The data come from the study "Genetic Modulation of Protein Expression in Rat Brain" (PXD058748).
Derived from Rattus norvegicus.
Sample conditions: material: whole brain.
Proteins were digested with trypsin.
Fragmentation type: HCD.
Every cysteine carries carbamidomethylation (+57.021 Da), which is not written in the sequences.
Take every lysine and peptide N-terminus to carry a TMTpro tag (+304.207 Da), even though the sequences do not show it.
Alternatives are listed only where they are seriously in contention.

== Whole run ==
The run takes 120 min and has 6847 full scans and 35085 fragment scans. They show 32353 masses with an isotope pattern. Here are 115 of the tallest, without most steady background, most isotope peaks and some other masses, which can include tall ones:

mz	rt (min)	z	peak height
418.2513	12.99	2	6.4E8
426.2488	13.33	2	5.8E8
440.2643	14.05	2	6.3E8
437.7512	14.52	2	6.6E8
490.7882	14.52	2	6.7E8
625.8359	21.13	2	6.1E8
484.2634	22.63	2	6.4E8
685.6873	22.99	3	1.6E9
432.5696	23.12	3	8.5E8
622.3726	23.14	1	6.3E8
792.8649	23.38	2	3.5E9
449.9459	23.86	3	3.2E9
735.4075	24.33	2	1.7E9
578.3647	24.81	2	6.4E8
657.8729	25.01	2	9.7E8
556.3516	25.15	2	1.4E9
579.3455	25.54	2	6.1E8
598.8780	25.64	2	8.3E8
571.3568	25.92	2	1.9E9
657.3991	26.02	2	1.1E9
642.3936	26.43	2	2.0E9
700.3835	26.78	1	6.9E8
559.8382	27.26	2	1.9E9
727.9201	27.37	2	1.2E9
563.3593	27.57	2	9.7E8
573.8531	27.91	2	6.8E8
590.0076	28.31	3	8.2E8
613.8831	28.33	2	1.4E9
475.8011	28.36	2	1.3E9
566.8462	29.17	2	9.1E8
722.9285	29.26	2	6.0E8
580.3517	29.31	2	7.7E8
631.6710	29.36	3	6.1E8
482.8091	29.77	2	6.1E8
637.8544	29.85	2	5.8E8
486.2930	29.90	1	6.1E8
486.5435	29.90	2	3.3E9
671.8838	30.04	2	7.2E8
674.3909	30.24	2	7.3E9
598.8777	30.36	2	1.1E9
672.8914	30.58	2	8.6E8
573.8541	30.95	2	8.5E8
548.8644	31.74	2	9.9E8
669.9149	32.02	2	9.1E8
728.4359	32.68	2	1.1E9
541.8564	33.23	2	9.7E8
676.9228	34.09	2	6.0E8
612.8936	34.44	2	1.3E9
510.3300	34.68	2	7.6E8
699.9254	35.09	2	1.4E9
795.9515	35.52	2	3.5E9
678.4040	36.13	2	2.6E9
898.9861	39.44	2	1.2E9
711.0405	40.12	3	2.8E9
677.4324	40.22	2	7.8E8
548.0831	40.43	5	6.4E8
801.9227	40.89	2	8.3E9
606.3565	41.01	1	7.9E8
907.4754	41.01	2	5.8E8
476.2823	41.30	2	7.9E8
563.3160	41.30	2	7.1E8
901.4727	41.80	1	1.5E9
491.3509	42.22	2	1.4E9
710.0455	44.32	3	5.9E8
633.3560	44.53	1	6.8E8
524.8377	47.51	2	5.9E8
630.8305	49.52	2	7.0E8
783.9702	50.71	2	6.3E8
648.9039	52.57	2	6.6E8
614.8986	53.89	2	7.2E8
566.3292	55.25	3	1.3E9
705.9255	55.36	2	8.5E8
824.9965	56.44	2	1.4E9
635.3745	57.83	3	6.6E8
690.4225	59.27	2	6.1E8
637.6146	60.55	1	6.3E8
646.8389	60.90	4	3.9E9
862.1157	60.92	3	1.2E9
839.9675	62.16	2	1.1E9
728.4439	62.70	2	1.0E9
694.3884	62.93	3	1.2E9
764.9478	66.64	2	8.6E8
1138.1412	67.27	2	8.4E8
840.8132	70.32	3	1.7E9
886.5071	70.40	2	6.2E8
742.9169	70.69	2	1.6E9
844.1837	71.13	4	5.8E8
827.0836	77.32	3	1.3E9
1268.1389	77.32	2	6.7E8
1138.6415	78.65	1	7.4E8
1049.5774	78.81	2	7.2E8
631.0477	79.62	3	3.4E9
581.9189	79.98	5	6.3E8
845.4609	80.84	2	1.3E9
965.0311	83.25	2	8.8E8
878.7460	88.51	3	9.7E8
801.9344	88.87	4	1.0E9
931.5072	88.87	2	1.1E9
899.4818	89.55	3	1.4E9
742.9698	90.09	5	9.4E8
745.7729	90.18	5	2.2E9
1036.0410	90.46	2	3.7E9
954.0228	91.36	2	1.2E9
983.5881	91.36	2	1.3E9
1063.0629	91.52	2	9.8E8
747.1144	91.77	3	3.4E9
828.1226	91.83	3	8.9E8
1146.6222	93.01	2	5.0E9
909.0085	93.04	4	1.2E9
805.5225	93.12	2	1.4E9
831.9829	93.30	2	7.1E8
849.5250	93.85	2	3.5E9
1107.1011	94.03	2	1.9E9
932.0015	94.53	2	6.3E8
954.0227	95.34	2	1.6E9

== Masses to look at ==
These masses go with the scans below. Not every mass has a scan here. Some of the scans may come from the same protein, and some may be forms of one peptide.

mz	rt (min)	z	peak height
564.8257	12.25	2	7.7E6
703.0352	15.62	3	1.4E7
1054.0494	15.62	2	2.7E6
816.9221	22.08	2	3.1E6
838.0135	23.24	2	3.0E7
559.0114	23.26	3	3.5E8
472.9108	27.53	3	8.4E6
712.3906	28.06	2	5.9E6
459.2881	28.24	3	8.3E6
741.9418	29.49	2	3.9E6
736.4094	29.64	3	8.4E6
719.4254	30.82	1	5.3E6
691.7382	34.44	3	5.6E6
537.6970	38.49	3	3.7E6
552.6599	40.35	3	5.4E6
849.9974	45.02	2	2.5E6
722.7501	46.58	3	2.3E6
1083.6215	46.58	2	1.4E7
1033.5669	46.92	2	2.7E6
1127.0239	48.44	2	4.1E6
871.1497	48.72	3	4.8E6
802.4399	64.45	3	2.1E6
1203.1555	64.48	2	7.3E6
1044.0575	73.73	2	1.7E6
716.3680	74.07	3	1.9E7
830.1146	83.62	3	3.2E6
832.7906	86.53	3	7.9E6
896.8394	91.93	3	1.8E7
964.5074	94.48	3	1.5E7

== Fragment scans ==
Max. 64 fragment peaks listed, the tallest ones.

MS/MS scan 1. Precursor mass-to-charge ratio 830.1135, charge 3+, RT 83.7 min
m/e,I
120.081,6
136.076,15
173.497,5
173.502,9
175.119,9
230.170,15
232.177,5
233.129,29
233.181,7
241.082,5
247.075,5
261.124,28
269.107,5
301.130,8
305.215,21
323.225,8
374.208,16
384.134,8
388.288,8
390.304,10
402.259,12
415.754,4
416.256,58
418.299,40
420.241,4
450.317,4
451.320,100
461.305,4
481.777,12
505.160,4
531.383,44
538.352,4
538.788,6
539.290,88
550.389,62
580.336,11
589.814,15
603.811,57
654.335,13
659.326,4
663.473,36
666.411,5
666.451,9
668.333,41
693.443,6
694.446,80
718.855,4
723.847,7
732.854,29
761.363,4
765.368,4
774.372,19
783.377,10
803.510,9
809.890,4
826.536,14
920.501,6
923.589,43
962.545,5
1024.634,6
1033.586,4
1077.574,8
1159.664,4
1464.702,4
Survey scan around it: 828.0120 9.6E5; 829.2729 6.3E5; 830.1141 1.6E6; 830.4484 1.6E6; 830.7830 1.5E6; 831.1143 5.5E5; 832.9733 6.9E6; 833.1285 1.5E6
Top hit: IIYHMDEEETPYLVK [99%]
Peak identities: y1 at 451.320; y2 at 550.389; y3 at 663.473; y4 at 826.536; y5 at 923.589; y6 at 1024.634; b1 at 418.299; b2 at 531.383; b3 at 694.446; b4^2+ at 416.256; b5 at 962.545; b5^2+ at 481.777; b6 at 1077.574; b6^2+ at 539.290; b7^2+ at 603.811; b8^2+ at 668.333; b9 at 1464.702; b9^2+ at 732.854; b10^2+ at 783.377; b8-H2O^2+ at 659.326; b9-H2O^2+ at 723.847; b10-H2O^2+ at 774.372; a1 at 390.304; a3 at 666.451; int PY-CO at 233.129; int MD at 247.075; int PY at 261.124; int HM at 269.107; int YH at 301.130; int PYL at 374.208; int HMD at 384.134; int MDEE at 505.160; Y immonium at 136.076; intact tag at 305.215

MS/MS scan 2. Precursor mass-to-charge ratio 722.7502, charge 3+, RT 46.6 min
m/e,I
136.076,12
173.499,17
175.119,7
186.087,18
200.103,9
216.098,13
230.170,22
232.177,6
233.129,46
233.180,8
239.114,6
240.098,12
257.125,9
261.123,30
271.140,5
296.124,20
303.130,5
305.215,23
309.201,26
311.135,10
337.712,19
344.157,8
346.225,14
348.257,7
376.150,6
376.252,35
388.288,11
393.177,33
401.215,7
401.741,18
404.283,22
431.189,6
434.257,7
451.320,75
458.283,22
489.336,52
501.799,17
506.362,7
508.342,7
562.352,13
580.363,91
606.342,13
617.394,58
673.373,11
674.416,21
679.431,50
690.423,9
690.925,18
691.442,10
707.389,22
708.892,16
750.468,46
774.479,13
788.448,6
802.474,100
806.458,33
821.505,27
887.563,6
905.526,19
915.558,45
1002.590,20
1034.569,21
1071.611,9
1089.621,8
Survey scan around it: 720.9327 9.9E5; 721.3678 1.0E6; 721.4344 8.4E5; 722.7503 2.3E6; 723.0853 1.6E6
Top hit: ALQGQISSQQAAVEK [99%]
Peak identities: y1 at 451.320; y2 at 580.363; y3 at 679.431; y4 at 750.468; y5 at 821.505; b1 at 376.252; b2 at 489.336; b3 at 617.394; b4 at 674.416; b5 at 802.474; b6 at 915.558; b7 at 1002.590; b8 at 1089.621; y2-H2O at 562.352; b8-H2O at 1071.611; a1 at 348.257; a5 at 774.479; a6 at 887.563; int QG at 186.087; int QA at 200.103; int SQ at 216.098; int QQ at 257.125; int QAA at 271.140; int SSQ at 303.130; int SQQ at 344.157; int SSQQ at 431.189; intact tag at 305.215

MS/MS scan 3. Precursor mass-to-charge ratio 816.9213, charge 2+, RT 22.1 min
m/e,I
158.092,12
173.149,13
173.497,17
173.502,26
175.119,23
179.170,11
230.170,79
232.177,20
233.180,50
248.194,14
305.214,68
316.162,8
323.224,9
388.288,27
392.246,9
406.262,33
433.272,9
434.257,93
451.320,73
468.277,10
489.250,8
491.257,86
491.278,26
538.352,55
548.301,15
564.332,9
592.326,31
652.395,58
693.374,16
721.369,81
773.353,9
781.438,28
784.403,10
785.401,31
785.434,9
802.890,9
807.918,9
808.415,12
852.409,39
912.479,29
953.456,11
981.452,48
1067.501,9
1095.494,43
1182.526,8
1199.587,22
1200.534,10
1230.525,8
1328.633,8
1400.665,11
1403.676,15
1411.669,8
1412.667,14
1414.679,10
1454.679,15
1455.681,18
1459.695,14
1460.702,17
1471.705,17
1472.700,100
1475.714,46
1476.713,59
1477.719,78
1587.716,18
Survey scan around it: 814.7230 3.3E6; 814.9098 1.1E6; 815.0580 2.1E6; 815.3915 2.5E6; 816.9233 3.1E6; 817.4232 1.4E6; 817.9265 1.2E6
Top hit: EGTEMENSK [99%]
Peak identities: y1 at 451.320; y2 at 538.352; y3 at 652.395; y4 at 781.438; y5 at 912.479; y8 at 1199.587; b1 at 434.257; b2 at 491.278; b3 at 592.326; b4 at 721.369; b5 at 852.409; b6 at 981.452; b7 at 1095.494; b8 at 1182.526; a1 at 406.262; a3 at 564.332; a4 at 693.374; a6 at 953.456; a7 at 1067.501; p-H2O^2+ at 807.918; p-NH3^2+ at 808.415; intact tag at 305.214

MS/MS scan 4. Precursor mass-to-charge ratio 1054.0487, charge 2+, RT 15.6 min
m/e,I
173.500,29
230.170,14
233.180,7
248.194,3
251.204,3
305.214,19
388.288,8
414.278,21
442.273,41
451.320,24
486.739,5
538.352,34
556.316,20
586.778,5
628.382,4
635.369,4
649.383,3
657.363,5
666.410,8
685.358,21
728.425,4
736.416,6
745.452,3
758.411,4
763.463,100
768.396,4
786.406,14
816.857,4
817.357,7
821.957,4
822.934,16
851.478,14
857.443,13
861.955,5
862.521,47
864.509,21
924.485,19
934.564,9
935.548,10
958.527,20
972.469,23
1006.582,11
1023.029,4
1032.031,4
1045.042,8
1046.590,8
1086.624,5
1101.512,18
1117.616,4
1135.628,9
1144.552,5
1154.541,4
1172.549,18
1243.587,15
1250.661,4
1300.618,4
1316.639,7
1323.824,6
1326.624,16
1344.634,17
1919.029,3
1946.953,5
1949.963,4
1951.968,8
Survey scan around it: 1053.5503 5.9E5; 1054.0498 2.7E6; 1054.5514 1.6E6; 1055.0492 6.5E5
Top hit: HNETADEAATPQSK [99%]
Peak identities: y1 at 451.320; y2 at 538.352; y3 at 666.410; y4 at 763.463; y5 at 864.509; y6 at 935.548; y7 at 1006.582; y8 at 1135.628; y9 at 1250.661; b1 at 442.273; b2 at 556.316; b3 at 685.358; b4 at 786.406; b5 at 857.443; b6 at 972.469; b7 at 1101.512; b8 at 1172.549; b8^2+ at 586.778; b9 at 1243.587; b10 at 1344.634; y3-NH3 at 649.383; y4-H2O at 745.452; y8-H2O at 1117.616; b4-H2O at 768.396; b8-H2O at 1154.541; b10-H2O at 1326.624; a1 at 414.278; a3 at 657.363; a4 at 758.411; a8 at 1144.552; a10 at 1316.639; p-H2O^2+ at 1045.042; intact tag at 305.214

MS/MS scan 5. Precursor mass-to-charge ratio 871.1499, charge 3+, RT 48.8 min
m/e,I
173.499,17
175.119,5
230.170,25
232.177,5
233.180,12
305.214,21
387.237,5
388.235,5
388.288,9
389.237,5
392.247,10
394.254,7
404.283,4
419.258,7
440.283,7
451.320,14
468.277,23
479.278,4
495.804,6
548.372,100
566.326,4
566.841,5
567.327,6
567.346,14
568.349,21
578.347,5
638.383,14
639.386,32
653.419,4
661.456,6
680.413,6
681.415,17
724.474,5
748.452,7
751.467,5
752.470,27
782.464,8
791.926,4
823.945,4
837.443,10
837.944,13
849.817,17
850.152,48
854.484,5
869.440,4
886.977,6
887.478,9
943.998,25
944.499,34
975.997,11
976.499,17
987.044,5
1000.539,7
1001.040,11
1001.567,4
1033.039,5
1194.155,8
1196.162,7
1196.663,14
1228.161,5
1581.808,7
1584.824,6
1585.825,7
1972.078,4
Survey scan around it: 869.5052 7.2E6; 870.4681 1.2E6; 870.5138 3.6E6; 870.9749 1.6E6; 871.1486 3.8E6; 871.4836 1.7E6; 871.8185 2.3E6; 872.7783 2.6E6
Top hit: SSVGINRPTM[+15.9949]SASEVNIPK [90%]
Peak identities: y1 at 451.320; y2 at 548.372; y3 at 661.456; b1 at 392.247; b2 at 479.278; b3 at 578.347; b5 at 748.452; b14^2+ at 869.440; b16^2+ at 975.997; b7-NH3 at 1001.567; p-CH4SO^3+ at 849.817; intact tag at 305.214; p-CH4SO^3+ M+1 at 850.152; b16^2+ M+1 at 976.499

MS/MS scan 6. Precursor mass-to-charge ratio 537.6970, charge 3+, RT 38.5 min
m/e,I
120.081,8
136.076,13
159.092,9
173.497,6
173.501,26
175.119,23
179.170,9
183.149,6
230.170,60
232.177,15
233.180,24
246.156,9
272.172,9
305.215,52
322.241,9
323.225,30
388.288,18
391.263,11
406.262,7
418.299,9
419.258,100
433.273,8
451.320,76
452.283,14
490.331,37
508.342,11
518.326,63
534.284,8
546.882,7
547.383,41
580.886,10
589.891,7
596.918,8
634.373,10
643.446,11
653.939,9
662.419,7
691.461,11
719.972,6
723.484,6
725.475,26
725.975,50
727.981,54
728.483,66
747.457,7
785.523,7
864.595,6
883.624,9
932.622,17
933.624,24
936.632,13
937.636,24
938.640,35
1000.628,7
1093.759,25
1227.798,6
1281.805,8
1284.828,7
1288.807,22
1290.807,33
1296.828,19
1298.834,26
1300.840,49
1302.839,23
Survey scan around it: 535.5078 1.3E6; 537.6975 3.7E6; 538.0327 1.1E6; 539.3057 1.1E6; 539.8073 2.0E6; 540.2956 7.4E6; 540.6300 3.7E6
Top hit: AAAPLKK [65%]
Peak identities: y1 at 451.320; y2 at 883.624; y4 at 1093.759; y4^2+ at 547.383; b3 at 518.326; b6^2+ at 580.886; a3 at 490.331; intact tag at 305.215

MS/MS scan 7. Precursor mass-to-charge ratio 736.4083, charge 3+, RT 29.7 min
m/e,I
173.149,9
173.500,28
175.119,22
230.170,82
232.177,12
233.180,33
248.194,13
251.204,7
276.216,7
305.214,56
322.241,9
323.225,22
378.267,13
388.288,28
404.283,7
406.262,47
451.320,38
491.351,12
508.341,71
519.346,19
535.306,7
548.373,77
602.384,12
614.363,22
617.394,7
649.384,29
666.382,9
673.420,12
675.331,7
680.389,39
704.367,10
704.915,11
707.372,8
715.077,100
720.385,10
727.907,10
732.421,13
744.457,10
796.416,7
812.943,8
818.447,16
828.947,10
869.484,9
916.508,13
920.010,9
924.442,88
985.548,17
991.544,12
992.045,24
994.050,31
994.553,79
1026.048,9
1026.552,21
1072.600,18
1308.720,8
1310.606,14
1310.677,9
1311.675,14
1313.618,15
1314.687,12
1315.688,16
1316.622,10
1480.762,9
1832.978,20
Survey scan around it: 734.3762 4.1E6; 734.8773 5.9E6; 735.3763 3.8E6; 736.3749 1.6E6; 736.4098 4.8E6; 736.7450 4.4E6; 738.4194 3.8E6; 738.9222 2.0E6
Top hit: TLM[+15.9949]AAGDKDGDGK [99%]
Peak identities: y1 at 451.320; y2 at 508.341; y4 at 680.389; y6^2+ at 614.363; b1 at 406.262; b2 at 519.346; b3 at 666.382; b3-CH4SO at 602.384; b4-CH4SO at 673.420; b5-CH4SO at 744.457; b7-CH4SO at 916.508; a1 at 378.267; a2 at 491.351; p-CH4SO^3+ at 715.077; intact tag at 305.214

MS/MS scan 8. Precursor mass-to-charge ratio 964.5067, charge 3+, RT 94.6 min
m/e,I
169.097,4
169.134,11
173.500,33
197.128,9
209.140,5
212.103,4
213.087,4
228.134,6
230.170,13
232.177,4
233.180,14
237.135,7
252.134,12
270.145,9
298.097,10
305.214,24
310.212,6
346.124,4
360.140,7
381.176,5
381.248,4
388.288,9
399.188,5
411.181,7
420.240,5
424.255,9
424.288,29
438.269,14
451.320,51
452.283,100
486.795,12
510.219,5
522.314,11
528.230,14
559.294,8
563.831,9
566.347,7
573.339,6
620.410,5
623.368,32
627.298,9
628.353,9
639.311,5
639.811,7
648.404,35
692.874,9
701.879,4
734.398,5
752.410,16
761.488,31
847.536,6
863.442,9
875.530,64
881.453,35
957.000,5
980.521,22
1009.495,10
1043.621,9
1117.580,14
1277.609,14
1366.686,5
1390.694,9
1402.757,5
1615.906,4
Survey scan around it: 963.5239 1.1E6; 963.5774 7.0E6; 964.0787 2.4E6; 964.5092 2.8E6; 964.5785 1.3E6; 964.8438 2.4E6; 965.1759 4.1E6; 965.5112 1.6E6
Top hit: FPVLNPATEEVICHVEEGDK [55%]; else FPVINPATEEVICHVEEGDK [40%]
Peak identities for the first candidate: y1 at 451.320; y2 at 566.347; y3 at 623.368; y4 at 752.410; y5 at 881.453; y6 at 980.521; y7 at 1117.580; y7^2+ at 559.294; y8 at 1277.609; y8^2+ at 639.311; y9 at 1390.694; b1 at 452.283; b3 at 648.404; b4 at 761.488; b5 at 875.530; b7 at 1043.621; b10 at 1402.757; y4-H2O at 734.398; y5-H2O at 863.442; a1 at 424.288; a3 at 620.410; a5 at 847.536; int PA at 169.097; int PV-CO at 169.134; int PV at 197.128; int HV-CO at 209.140; int NP at 212.103; int LN at 228.134; int HV at 237.135; int PAT-H2O at 252.134; int PAT at 270.145; int CH at 298.097; int PVL at 310.212; int TEE at 360.140; int PATE at 399.188; int ICH at 411.181; int PVLN at 424.255; int PATEE at 528.230; int PATEEV at 627.298; intact tag at 305.214; y8^2+ M+1 at 639.811

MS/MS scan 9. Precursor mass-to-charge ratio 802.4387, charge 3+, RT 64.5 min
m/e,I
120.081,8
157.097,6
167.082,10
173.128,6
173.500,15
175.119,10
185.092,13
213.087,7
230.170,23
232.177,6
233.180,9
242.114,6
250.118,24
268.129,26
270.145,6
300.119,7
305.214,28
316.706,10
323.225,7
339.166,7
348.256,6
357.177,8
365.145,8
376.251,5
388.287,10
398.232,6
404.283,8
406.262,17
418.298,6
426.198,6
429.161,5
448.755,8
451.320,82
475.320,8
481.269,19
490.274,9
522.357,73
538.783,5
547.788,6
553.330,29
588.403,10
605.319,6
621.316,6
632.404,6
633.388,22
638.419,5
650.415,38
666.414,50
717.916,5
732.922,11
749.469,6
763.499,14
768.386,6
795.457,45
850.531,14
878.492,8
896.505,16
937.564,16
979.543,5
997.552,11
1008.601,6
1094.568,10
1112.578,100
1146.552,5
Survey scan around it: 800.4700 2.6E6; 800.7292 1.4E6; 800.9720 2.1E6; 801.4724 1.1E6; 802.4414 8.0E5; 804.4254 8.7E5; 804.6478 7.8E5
Top hit: TFIETTDPSTASSLQAK [99%]
Peak identities: y1 at 451.320; y2 at 522.357; y3 at 650.415; y4 at 763.499; y5 at 850.531; y6 at 937.564; y7 at 1008.601; b1 at 406.262; b2 at 553.330; b3 at 666.414; b4 at 795.457; b5 at 896.505; b6 at 997.552; b7 at 1112.578; y3-H2O at 632.404; y3-NH3 at 633.388; b5-H2O at 878.492; b6-H2O at 979.543; b7-H2O at 1094.568; a3 at 638.419; int PS-CO at 157.097; int PS-H2O at 167.082; int PS at 185.092; int DP at 213.087; int DPS at 300.119; int PSTA at 357.177; F immonium at 120.081; intact tag at 305.214

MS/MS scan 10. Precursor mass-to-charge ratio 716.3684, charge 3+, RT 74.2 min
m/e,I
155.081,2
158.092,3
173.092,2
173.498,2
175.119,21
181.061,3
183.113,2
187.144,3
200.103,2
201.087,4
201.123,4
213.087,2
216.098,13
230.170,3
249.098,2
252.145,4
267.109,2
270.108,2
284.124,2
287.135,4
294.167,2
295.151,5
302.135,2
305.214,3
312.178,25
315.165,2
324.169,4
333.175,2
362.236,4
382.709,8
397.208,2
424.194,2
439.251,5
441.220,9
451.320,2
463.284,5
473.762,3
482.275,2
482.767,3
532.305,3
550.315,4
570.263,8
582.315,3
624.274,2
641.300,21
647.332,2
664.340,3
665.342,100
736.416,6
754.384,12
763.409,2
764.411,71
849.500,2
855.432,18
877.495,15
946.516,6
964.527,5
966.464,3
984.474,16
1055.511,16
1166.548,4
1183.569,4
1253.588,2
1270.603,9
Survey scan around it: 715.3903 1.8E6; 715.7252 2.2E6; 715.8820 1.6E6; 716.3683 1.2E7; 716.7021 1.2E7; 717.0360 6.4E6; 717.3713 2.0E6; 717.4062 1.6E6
Top hit: GTSDVLSQAETLAEEHR [99%]
Peak identities: y1 at 175.119; y2 at 312.178; y3 at 441.220; y4 at 570.263; y5 at 641.300; y6 at 754.384; y7 at 855.432; y8 at 984.474; y9 at 1055.511; y10 at 1183.569; y11 at 1270.603; b1 at 362.236; b2 at 463.284; b3 at 550.315; b4 at 665.342; b5 at 764.411; b6 at 877.495; b7 at 964.527; y1-NH3 at 158.092; y2-H2O at 294.167; y2-NH3 at 295.151; y3-NH3 at 424.194; y5-NH3 at 624.274; y8-H2O at 966.464; y10-NH3 at 1166.548; b3-H2O at 532.305; b4-H2O at 647.332; b7-H2O at 946.516; a5 at 736.416; a6 at 849.500; int AE-CO at 173.092; int LS-H2O at 183.113; int QA at 200.103; int AE at 201.087; int LS at 201.123; int SQ at 216.098; int EH-H2O at 249.098; int EH at 267.109; int SDV-H2O at 284.124; int SQA at 287.135; int SDV at 302.135; intact tag at 305.214

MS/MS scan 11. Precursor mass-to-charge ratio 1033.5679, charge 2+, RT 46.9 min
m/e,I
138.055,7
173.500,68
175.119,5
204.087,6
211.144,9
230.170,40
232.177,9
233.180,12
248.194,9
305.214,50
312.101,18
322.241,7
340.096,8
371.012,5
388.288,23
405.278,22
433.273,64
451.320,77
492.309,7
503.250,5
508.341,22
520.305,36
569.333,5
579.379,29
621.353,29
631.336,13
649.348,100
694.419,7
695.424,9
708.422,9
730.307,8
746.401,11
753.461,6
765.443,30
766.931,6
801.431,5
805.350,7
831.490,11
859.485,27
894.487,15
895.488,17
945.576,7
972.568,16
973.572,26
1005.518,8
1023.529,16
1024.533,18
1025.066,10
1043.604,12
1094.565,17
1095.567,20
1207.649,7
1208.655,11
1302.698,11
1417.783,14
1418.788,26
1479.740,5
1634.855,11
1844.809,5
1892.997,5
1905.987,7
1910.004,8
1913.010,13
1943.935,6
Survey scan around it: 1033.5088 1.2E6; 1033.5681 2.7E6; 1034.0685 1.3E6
Top hit: QSEPLLAEEGEQK [99%]
Peak identities: y1 at 451.320; y2 at 579.379; y3 at 708.422; y4 at 765.443; y5 at 894.487; y6 at 1023.529; y7 at 1094.565; y8 at 1207.649; y10 at 1417.783; b1 at 433.273; b2 at 520.305; b3 at 649.348; b4 at 746.401; b5 at 859.485; b6 at 972.568; b7 at 1043.604; y6-H2O at 1005.518; b3-H2O at 631.336; a1 at 405.278; a2 at 492.309; a3 at 621.353; a5 at 831.490; int PL at 211.144; intact tag at 305.214; y6 M+1 at 1024.533; y7 M+1 at 1095.567

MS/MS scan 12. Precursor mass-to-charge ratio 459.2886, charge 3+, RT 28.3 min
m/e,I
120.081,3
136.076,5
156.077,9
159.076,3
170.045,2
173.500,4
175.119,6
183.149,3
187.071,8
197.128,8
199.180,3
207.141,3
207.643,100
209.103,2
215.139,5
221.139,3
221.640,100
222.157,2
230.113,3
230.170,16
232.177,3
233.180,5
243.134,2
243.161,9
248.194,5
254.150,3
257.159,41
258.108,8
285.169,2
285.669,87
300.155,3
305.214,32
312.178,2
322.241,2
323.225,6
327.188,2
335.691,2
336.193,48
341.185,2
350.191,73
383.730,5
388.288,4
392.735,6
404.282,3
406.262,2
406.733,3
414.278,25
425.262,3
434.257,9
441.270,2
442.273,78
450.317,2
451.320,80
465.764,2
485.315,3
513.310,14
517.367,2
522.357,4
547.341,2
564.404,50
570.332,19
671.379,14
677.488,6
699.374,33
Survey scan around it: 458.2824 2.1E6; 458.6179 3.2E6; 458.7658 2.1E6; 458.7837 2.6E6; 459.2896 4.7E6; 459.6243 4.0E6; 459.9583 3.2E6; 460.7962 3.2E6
Top hit: HAGEILK [99%]
Peak identities: y1 at 451.320; y2 at 564.404; y3 at 677.488; b1 at 442.273; b1^2+ at 221.640; b2 at 513.310; b2^2+ at 257.159; b3 at 570.332; b3^2+ at 285.669; b4 at 699.374; b4^2+ at 350.191; b5^2+ at 406.733; b4-H2O^2+ at 341.185; a1 at 414.278; a2 at 485.315; a4 at 671.379; int GE-CO at 159.076; int GE at 187.071; int EI-CO at 215.139; int EI at 243.134; int AGE at 258.108; int GEI at 300.155; intact tag at 305.214

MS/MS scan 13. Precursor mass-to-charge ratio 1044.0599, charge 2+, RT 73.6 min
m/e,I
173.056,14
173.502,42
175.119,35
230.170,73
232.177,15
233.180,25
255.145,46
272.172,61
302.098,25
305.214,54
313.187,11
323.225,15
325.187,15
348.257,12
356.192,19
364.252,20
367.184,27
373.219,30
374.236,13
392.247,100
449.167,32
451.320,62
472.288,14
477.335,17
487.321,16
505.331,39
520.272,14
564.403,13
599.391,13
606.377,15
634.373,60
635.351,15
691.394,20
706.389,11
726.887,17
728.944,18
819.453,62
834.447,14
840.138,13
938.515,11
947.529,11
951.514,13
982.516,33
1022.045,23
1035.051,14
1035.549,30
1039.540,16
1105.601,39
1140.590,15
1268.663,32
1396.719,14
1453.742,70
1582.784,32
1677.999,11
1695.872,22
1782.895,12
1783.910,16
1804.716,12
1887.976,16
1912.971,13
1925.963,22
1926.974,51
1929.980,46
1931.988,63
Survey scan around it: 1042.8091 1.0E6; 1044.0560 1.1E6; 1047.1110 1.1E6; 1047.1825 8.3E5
Top hit: SIEGQYGTLQAYVTPR [99%]
Peak identities: y1 at 175.119; y2 at 272.172; y3 at 373.219; y4 at 472.288; y5 at 635.351; y6 at 706.389; y7 at 834.447; y8 at 947.529; y10 at 1105.601; y11 at 1268.663; y12 at 1396.719; y13 at 1453.742; y14 at 1582.784; y15 at 1695.872; b1 at 392.247; b2 at 505.331; b3 at 634.373; b4 at 691.394; b5 at 819.453; b6 at 982.516; b7 at 1039.540; b8 at 1140.590; y2-NH3 at 255.145; y3-NH3 at 356.192; b2-H2O at 487.321; a1 at 364.252; a2 at 477.335; a3 at 606.377; p-H2O^2+ at 1035.051; p-NH3^2+ at 1035.549; int LQA at 313.187; intact tag at 305.214

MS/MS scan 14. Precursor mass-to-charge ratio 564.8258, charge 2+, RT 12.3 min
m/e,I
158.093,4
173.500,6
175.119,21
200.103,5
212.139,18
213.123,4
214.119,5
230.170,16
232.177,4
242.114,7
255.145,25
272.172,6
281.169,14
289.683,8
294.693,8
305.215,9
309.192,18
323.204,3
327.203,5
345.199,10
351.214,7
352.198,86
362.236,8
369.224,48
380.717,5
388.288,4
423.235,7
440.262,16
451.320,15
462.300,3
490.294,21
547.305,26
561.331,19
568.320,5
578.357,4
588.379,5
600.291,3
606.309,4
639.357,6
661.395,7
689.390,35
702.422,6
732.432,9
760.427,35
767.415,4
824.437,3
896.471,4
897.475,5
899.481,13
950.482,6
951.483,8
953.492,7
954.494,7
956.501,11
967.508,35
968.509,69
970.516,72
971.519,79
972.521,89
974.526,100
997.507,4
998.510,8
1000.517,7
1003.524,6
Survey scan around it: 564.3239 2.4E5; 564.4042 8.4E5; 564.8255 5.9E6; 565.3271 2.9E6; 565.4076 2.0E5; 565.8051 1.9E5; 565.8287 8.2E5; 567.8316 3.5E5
Top hit: GQAQAPPR [99%]
Peak identities: y1 at 175.119; y2 at 272.172; y3 at 369.224; y4 at 440.262; y5 at 568.320; y6 at 639.357; y7 at 767.415; b1 at 362.236; b2 at 490.294; b3 at 561.331; b4 at 689.390; b5 at 760.427; y1-NH3 at 158.093; y2-NH3 at 255.145; y3-H2O at 351.214; y3-NH3 at 352.198; y4-NH3 at 423.235; a2 at 462.300; a4 at 661.395; a5 at 732.432; intact tag at 305.215

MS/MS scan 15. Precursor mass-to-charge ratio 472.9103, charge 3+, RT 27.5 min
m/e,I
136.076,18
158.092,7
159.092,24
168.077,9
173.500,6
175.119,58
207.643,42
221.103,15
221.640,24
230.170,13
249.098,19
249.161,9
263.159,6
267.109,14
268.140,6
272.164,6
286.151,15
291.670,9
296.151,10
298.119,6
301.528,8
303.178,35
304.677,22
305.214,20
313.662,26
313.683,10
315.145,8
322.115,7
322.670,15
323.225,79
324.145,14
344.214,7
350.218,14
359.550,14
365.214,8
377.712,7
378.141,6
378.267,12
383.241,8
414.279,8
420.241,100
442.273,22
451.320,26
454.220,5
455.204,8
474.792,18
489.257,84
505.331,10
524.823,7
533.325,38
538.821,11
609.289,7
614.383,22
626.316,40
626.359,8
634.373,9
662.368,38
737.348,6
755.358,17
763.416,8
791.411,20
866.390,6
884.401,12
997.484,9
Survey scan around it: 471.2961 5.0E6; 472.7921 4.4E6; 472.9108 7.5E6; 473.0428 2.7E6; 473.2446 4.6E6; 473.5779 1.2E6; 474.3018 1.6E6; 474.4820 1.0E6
Top hit: DLEEHWQR [99%]
Peak identities: y1 at 175.119; y2 at 303.178; y3 at 489.257; y4 at 626.316; y4^2+ at 313.662; y5 at 755.358; y6 at 884.401; y7 at 997.484; b1 at 420.241; b2 at 533.325; b3 at 662.368; b4 at 791.411; y1-NH3 at 158.092; y2-NH3 at 286.151; y4-NH3 at 609.289; y5-H2O at 737.348; y6-H2O at 866.390; a2 at 505.331; a3 at 634.373; a4 at 763.416; int EH-H2O at 249.098; int EH at 267.109; int HW-CO at 296.151; int WQ at 315.145; int HW at 324.145; W immonium at 159.092; intact tag at 305.214

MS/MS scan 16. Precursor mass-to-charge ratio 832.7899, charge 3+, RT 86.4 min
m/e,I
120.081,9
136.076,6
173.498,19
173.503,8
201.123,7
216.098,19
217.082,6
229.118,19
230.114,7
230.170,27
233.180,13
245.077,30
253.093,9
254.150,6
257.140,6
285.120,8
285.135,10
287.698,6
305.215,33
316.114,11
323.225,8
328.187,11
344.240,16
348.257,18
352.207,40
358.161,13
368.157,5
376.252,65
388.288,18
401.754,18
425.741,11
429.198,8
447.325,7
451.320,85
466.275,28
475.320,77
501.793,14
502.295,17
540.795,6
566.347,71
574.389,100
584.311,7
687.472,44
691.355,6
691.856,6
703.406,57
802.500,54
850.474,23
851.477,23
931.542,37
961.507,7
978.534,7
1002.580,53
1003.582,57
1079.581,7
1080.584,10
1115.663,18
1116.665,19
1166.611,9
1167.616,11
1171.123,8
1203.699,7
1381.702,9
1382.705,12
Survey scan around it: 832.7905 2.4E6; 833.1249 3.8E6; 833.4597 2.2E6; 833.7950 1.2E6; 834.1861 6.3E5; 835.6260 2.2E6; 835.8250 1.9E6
Top hit: AVVLDEAISQSTQFHDK [99%]
Peak identities: y1 at 451.320; y2 at 566.347; y3 at 703.406; y3^2+ at 352.207; y4 at 850.474; y4^2+ at 425.741; y5 at 978.534; y6 at 1079.581; y7 at 1166.611; y9 at 1381.702; y9^2+ at 691.355; b1 at 376.252; b2 at 475.320; b3 at 574.389; b4 at 687.472; b5 at 802.500; b6 at 931.542; b7 at 1002.580; b8 at 1115.663; y5-NH3 at 961.507; a1 at 348.257; a2 at 447.325; int IS at 201.123; int SQ at 216.098; int DE-CO at 217.082; int LD at 229.118; int TQ at 230.114; int DE at 245.077; int HD at 253.093; int FH-CO at 257.140; int FH at 285.135; int DEA at 316.114; int VLD at 328.187; int LDE at 358.161; int LDEA at 429.198; F immonium at 120.081; intact tag at 305.215; y9^2+ M+1 at 691.856; y4 M+1 at 851.477; b7 M+1 at 1003.582; b8 M+1 at 1116.665; y7 M+1 at 1167.616; y9 M+1 at 1382.705

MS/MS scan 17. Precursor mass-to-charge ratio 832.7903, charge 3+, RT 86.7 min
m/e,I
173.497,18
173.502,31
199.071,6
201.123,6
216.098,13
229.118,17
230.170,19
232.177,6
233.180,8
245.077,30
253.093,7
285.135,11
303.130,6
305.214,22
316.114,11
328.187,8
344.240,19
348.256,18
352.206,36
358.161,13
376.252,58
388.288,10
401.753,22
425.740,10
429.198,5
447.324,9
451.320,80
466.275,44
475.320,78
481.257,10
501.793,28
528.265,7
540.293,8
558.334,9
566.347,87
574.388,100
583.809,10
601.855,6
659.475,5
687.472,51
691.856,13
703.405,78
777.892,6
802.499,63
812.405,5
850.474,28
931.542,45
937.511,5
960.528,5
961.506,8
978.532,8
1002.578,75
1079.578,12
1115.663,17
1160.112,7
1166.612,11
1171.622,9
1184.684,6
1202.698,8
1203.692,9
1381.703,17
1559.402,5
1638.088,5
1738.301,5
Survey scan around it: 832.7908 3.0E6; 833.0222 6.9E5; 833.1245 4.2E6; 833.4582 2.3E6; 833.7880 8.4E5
Same precursor as scan 16 and at about the same time. The peaks in common include scan 16's y3, y3^2+, y4, y4^2+, y5, y6, y7 and y9.
Top hit: AVVLDEAISQSTQFHDK [99%]
Peak identities: y1 at 451.320; y2 at 566.347; y3 at 703.405; y3^2+ at 352.206; y4 at 850.474; y4^2+ at 425.740; y5 at 978.532; y6 at 1079.578; y6^2+ at 540.293; y7 at 1166.612; y7^2+ at 583.809; y9 at 1381.703; b1 at 376.252; b2 at 475.320; b3 at 574.388; b4 at 687.472; b5 at 802.499; b6 at 931.542; b7 at 1002.578; b8 at 1115.663; b9 at 1202.698; y5-H2O at 960.528; y5-NH3 at 961.506; y5-NH3^2+ at 481.257; b9-H2O at 1184.684; a1 at 348.256; a2 at 447.324; a4 at 659.475; int IS at 201.123; int SQ at 216.098; int LD at 229.118; int DE at 245.077; int HD at 253.093; int FH at 285.135; int SQS at 303.130; int DEA at 316.114; int VLD at 328.187; int LDE at 358.161; int LDEA at 429.198; intact tag at 305.214; b9 M+1 at 1203.692

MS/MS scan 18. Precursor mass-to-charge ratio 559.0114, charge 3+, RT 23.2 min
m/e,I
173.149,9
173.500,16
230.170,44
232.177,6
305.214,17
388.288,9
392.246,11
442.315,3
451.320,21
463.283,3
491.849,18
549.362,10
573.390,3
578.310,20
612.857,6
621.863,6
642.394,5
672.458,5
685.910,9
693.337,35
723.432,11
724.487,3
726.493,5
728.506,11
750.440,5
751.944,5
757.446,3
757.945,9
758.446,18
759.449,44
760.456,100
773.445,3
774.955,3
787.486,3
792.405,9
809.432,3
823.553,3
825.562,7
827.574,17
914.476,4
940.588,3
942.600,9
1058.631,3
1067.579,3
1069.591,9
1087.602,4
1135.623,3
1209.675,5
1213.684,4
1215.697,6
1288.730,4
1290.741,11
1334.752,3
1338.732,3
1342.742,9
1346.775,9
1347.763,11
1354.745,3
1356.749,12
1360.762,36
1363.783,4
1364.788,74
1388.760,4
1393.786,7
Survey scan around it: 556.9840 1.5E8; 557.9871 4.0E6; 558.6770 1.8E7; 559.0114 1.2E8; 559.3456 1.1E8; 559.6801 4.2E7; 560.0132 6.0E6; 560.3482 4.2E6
Top hit: SADDVKK [99%]
Peak identities: y1 at 451.320; y2^2+ at 442.315; y3^2+ at 491.849; y4^2+ at 549.362; y6^2+ at 642.394; b1 at 392.246; b2 at 463.283; b3 at 578.310; b4 at 693.337; b5 at 792.405; b6^2+ at 612.857; intact tag at 305.214

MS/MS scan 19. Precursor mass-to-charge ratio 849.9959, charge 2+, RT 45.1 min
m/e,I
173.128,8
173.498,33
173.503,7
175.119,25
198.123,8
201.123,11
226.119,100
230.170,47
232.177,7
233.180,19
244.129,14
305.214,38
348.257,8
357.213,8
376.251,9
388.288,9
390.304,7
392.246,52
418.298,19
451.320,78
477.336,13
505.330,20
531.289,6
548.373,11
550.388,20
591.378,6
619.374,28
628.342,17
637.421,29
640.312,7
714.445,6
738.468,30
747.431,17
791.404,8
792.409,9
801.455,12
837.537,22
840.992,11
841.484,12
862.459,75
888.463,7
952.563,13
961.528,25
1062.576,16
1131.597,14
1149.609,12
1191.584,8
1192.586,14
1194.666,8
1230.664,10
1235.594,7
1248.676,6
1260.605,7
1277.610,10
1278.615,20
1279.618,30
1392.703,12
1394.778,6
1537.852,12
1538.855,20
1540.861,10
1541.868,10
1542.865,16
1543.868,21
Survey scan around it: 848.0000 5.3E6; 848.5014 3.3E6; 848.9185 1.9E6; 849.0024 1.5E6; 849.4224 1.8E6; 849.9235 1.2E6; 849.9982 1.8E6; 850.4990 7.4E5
Top hit: SLNQDVTSVK [99%]
Peak identities: y1 at 451.320; y2 at 550.388; y3 at 637.421; y4 at 738.468; y5 at 837.537; y6 at 952.563; y8 at 1194.666; b1 at 392.246; b2 at 505.330; b3 at 619.374; b4 at 747.431; b5 at 862.459; b6 at 961.528; b7 at 1062.576; b8 at 1149.609; b9 at 1248.676; b8-H2O at 1131.597; b9-H2O at 1230.664; a2 at 477.336; a3 at 591.378; p-H2O^2+ at 840.992; p-NH3^2+ at 841.484; int VT-CO at 173.128; int VT at 201.123; intact tag at 305.214

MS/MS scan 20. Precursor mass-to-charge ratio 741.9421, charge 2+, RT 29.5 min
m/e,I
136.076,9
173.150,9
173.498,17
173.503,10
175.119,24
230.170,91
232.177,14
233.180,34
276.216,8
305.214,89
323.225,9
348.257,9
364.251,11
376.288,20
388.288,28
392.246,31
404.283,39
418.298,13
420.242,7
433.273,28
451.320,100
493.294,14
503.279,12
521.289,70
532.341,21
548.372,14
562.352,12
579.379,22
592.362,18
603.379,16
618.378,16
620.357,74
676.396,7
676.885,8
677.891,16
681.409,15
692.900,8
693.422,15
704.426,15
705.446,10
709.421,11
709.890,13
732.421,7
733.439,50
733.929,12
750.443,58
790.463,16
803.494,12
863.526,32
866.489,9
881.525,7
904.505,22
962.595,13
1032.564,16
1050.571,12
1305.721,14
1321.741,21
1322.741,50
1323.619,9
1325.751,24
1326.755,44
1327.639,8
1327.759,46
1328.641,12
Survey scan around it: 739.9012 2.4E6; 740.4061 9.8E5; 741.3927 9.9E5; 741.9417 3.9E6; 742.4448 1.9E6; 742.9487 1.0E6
Top hit: SEVLGNQK [99%]
Peak identities: y1 at 451.320; y2 at 579.379; y3 at 693.422; y4 at 750.443; y5 at 863.526; y6 at 962.595; b1 at 392.246; b2 at 521.289; b3 at 620.357; b4 at 733.439; b5 at 790.463; b6 at 904.505; b7 at 1032.564; y2-NH3 at 562.352; y3-NH3 at 676.396; b2-H2O at 503.279; a1 at 364.251; a2 at 493.294; a3 at 592.362; a4 at 705.446; intact tag at 305.214

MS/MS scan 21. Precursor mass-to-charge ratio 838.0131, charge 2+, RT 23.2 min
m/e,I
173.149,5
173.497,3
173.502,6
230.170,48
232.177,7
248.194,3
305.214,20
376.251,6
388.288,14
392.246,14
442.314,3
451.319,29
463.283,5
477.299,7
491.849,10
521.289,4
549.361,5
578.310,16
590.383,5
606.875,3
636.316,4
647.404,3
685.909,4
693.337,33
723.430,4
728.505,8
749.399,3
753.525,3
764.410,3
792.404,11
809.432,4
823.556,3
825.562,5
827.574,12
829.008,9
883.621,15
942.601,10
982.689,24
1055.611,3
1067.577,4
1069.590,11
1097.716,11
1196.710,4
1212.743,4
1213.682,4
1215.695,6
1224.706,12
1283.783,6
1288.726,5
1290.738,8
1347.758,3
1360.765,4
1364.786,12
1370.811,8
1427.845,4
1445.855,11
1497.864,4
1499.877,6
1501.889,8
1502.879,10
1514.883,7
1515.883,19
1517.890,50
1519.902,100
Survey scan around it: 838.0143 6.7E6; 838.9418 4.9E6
Same neutral mass as scan 18, in a different charge state and at about the same time. Recurring here: that scan's b1, b2, b3, b4, b5, y1 and y4^2+.
Top hit: SADDVKK [99%]
Peak identities: y1 at 451.319; y2 at 883.621; y3 at 982.689; y4 at 1097.716; y4^2+ at 549.361; y5 at 1212.743; y5^2+ at 606.875; y6 at 1283.783; b1 at 392.246; b2 at 463.283; b3 at 578.310; b4 at 693.337; b5 at 792.404; b6 at 1224.706; a5 at 764.410; a6 at 1196.710; p-H2O^2+ at 829.008; int DVK at 647.404; intact tag at 305.214

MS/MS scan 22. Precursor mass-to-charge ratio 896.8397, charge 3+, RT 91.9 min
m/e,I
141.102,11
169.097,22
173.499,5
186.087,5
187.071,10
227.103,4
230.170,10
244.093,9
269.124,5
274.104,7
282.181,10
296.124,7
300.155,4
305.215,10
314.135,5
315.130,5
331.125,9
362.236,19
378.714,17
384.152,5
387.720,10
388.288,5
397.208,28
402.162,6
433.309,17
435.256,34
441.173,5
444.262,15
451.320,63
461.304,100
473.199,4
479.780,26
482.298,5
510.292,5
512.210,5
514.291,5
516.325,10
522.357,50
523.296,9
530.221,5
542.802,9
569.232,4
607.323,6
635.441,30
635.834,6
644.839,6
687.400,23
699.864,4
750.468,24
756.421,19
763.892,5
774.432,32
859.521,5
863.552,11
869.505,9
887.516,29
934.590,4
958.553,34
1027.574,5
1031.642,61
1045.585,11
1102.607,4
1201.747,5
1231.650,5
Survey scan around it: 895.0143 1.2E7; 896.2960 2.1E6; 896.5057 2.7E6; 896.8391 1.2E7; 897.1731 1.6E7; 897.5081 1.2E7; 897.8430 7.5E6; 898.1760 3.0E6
Top hit: GVPESLASGEGAGAGLPALDLAK [99%]
Peak identities: y1 at 451.320; y2 at 522.357; y3 at 635.441; y4 at 750.468; y5 at 863.552; y6 at 934.590; y7 at 1031.642; y7^2+ at 516.325; y9 at 1201.747; b1 at 362.236; b2 at 461.304; b4 at 687.400; b5 at 774.432; b6 at 887.516; b7 at 958.553; b8 at 1045.585; b9 at 1102.607; b10 at 1231.650; b5-H2O at 756.421; b6-H2O at 869.505; b8-H2O at 1027.574; a2 at 433.309; a6 at 859.521; int PA-CO at 141.102; int PA at 169.097; int GAG at 186.087; int GE at 187.071; int PE at 227.103; int GEG at 244.093; int SGE at 274.104; int LPA at 282.181; int PES-H2O at 296.124; int ALD at 300.155; int PES at 314.135; int GEGA at 315.130; int SGEG at 331.125; int PALD at 397.208; int PALDL at 510.292; intact tag at 305.215

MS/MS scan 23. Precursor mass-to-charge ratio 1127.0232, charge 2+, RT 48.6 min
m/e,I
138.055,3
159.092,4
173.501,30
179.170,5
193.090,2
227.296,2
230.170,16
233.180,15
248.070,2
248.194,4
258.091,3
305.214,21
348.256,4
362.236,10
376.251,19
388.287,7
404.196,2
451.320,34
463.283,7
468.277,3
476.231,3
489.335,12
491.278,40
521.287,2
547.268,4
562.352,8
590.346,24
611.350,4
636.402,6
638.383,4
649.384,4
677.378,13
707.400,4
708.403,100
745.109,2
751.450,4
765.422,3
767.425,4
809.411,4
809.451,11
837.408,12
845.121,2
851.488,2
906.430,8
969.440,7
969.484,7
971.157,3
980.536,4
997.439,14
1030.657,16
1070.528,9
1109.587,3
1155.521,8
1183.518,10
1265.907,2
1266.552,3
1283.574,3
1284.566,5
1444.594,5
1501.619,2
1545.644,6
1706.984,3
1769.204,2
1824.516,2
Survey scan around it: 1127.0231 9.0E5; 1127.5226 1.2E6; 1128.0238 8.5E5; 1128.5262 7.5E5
Top hit: GEVSCCWTCTPCK [99%]
Peak identities: y1 at 451.320; y2 at 611.350; y3 at 708.403; y4 at 809.451; y5 at 969.484; y6 at 1070.528; b1 at 362.236; b2 at 491.278; b3 at 590.346; b4 at 677.378; b5 at 837.408; b6 at 997.439; b7 at 1183.518; b8 at 1284.566; b9 at 1444.594; b10 at 1545.644; b8-H2O at 1266.552; a2 at 463.283; a3 at 562.352; a4 at 649.384; a5 at 809.411; a6 at 969.440; a7 at 1155.521; int SC at 248.070; int PC at 258.091; W immonium at 159.092; intact tag at 305.214

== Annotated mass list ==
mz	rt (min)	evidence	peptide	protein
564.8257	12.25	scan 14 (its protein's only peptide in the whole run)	GQAQAPPR	Mag (rests on one peptide)
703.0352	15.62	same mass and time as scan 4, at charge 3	HNETADEAATPQSK	Nolc1
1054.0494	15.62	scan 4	HNETADEAATPQSK	Nolc1
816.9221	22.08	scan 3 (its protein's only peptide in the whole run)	EGTEMENSK	Sil1 (rests on one peptide)
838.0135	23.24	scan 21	SADDVKK	Pvalb
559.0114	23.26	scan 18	SADDVKK	Pvalb
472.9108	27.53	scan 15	DLEEHWQR	Evi5
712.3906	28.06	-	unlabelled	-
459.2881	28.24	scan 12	HAGEILK	Slitrk2
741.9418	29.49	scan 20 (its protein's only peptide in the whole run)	SEVLGNQK	Jak1 (rests on one peptide)
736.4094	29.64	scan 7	TLM[+15.9949]AAGDKDGDGK	Pvalb
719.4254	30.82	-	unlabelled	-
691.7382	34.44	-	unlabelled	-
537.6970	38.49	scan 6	AAAPLKK (uncertain)	Nolc1, if the peptide is right
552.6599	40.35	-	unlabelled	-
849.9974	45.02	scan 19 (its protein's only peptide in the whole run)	SLNQDVTSVK	Wnk3 (rests on one peptide)
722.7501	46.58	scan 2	ALQGQISSQQAAVEK	Dst
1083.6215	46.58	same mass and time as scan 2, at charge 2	ALQGQISSQQAAVEK	Dst
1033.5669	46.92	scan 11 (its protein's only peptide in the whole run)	QSEPLLAEEGEQK	Unc80 (rests on one peptide)
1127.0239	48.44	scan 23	GEVSCCWTCTPCK	Grm5
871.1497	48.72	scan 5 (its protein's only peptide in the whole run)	SSVGINRPTM[+15.9949]SASEVNIPK	Ddhd2 (rests on one peptide)
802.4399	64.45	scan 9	TFIETTDPSTASSLQAK	Dst
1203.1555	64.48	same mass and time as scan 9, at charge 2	TFIETTDPSTASSLQAK	Dst
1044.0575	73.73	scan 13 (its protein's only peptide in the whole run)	SIEGQYGTLQAYVTPR	Bbs7 (rests on one peptide)
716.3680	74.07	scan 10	GTSDVLSQAETLAEEHR	Dst
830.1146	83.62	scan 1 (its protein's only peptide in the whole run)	IIYHMDEEETPYLVK	Dvl1 (rests on one peptide)
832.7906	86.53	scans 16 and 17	AVVLDEAISQSTQFHDK	Dst
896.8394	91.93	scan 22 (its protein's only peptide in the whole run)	GVPESLASGEGAGAGLPALDLAK	Ddah2 (rests on one peptide)
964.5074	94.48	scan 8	FPVLNPATEEVICHVEEGDK (I or L uncertain)	Aldh1a1 (or a close relative)

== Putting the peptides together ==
- Scans 2, 9, 10, 16 and 17: 4 peptides of Dystonin (Dst, A0A8I5ZQD4). These scans cover residues 4184-4198, 4316-4332, 5230-5246 and 6130-6146 of its 7701 residues.
- Scans 7, 18 and 21: 2 peptides of Parvalbumin alpha (Pvalb, P02625). These scans cover residues 40-46 and 85-97 of its 110 residues.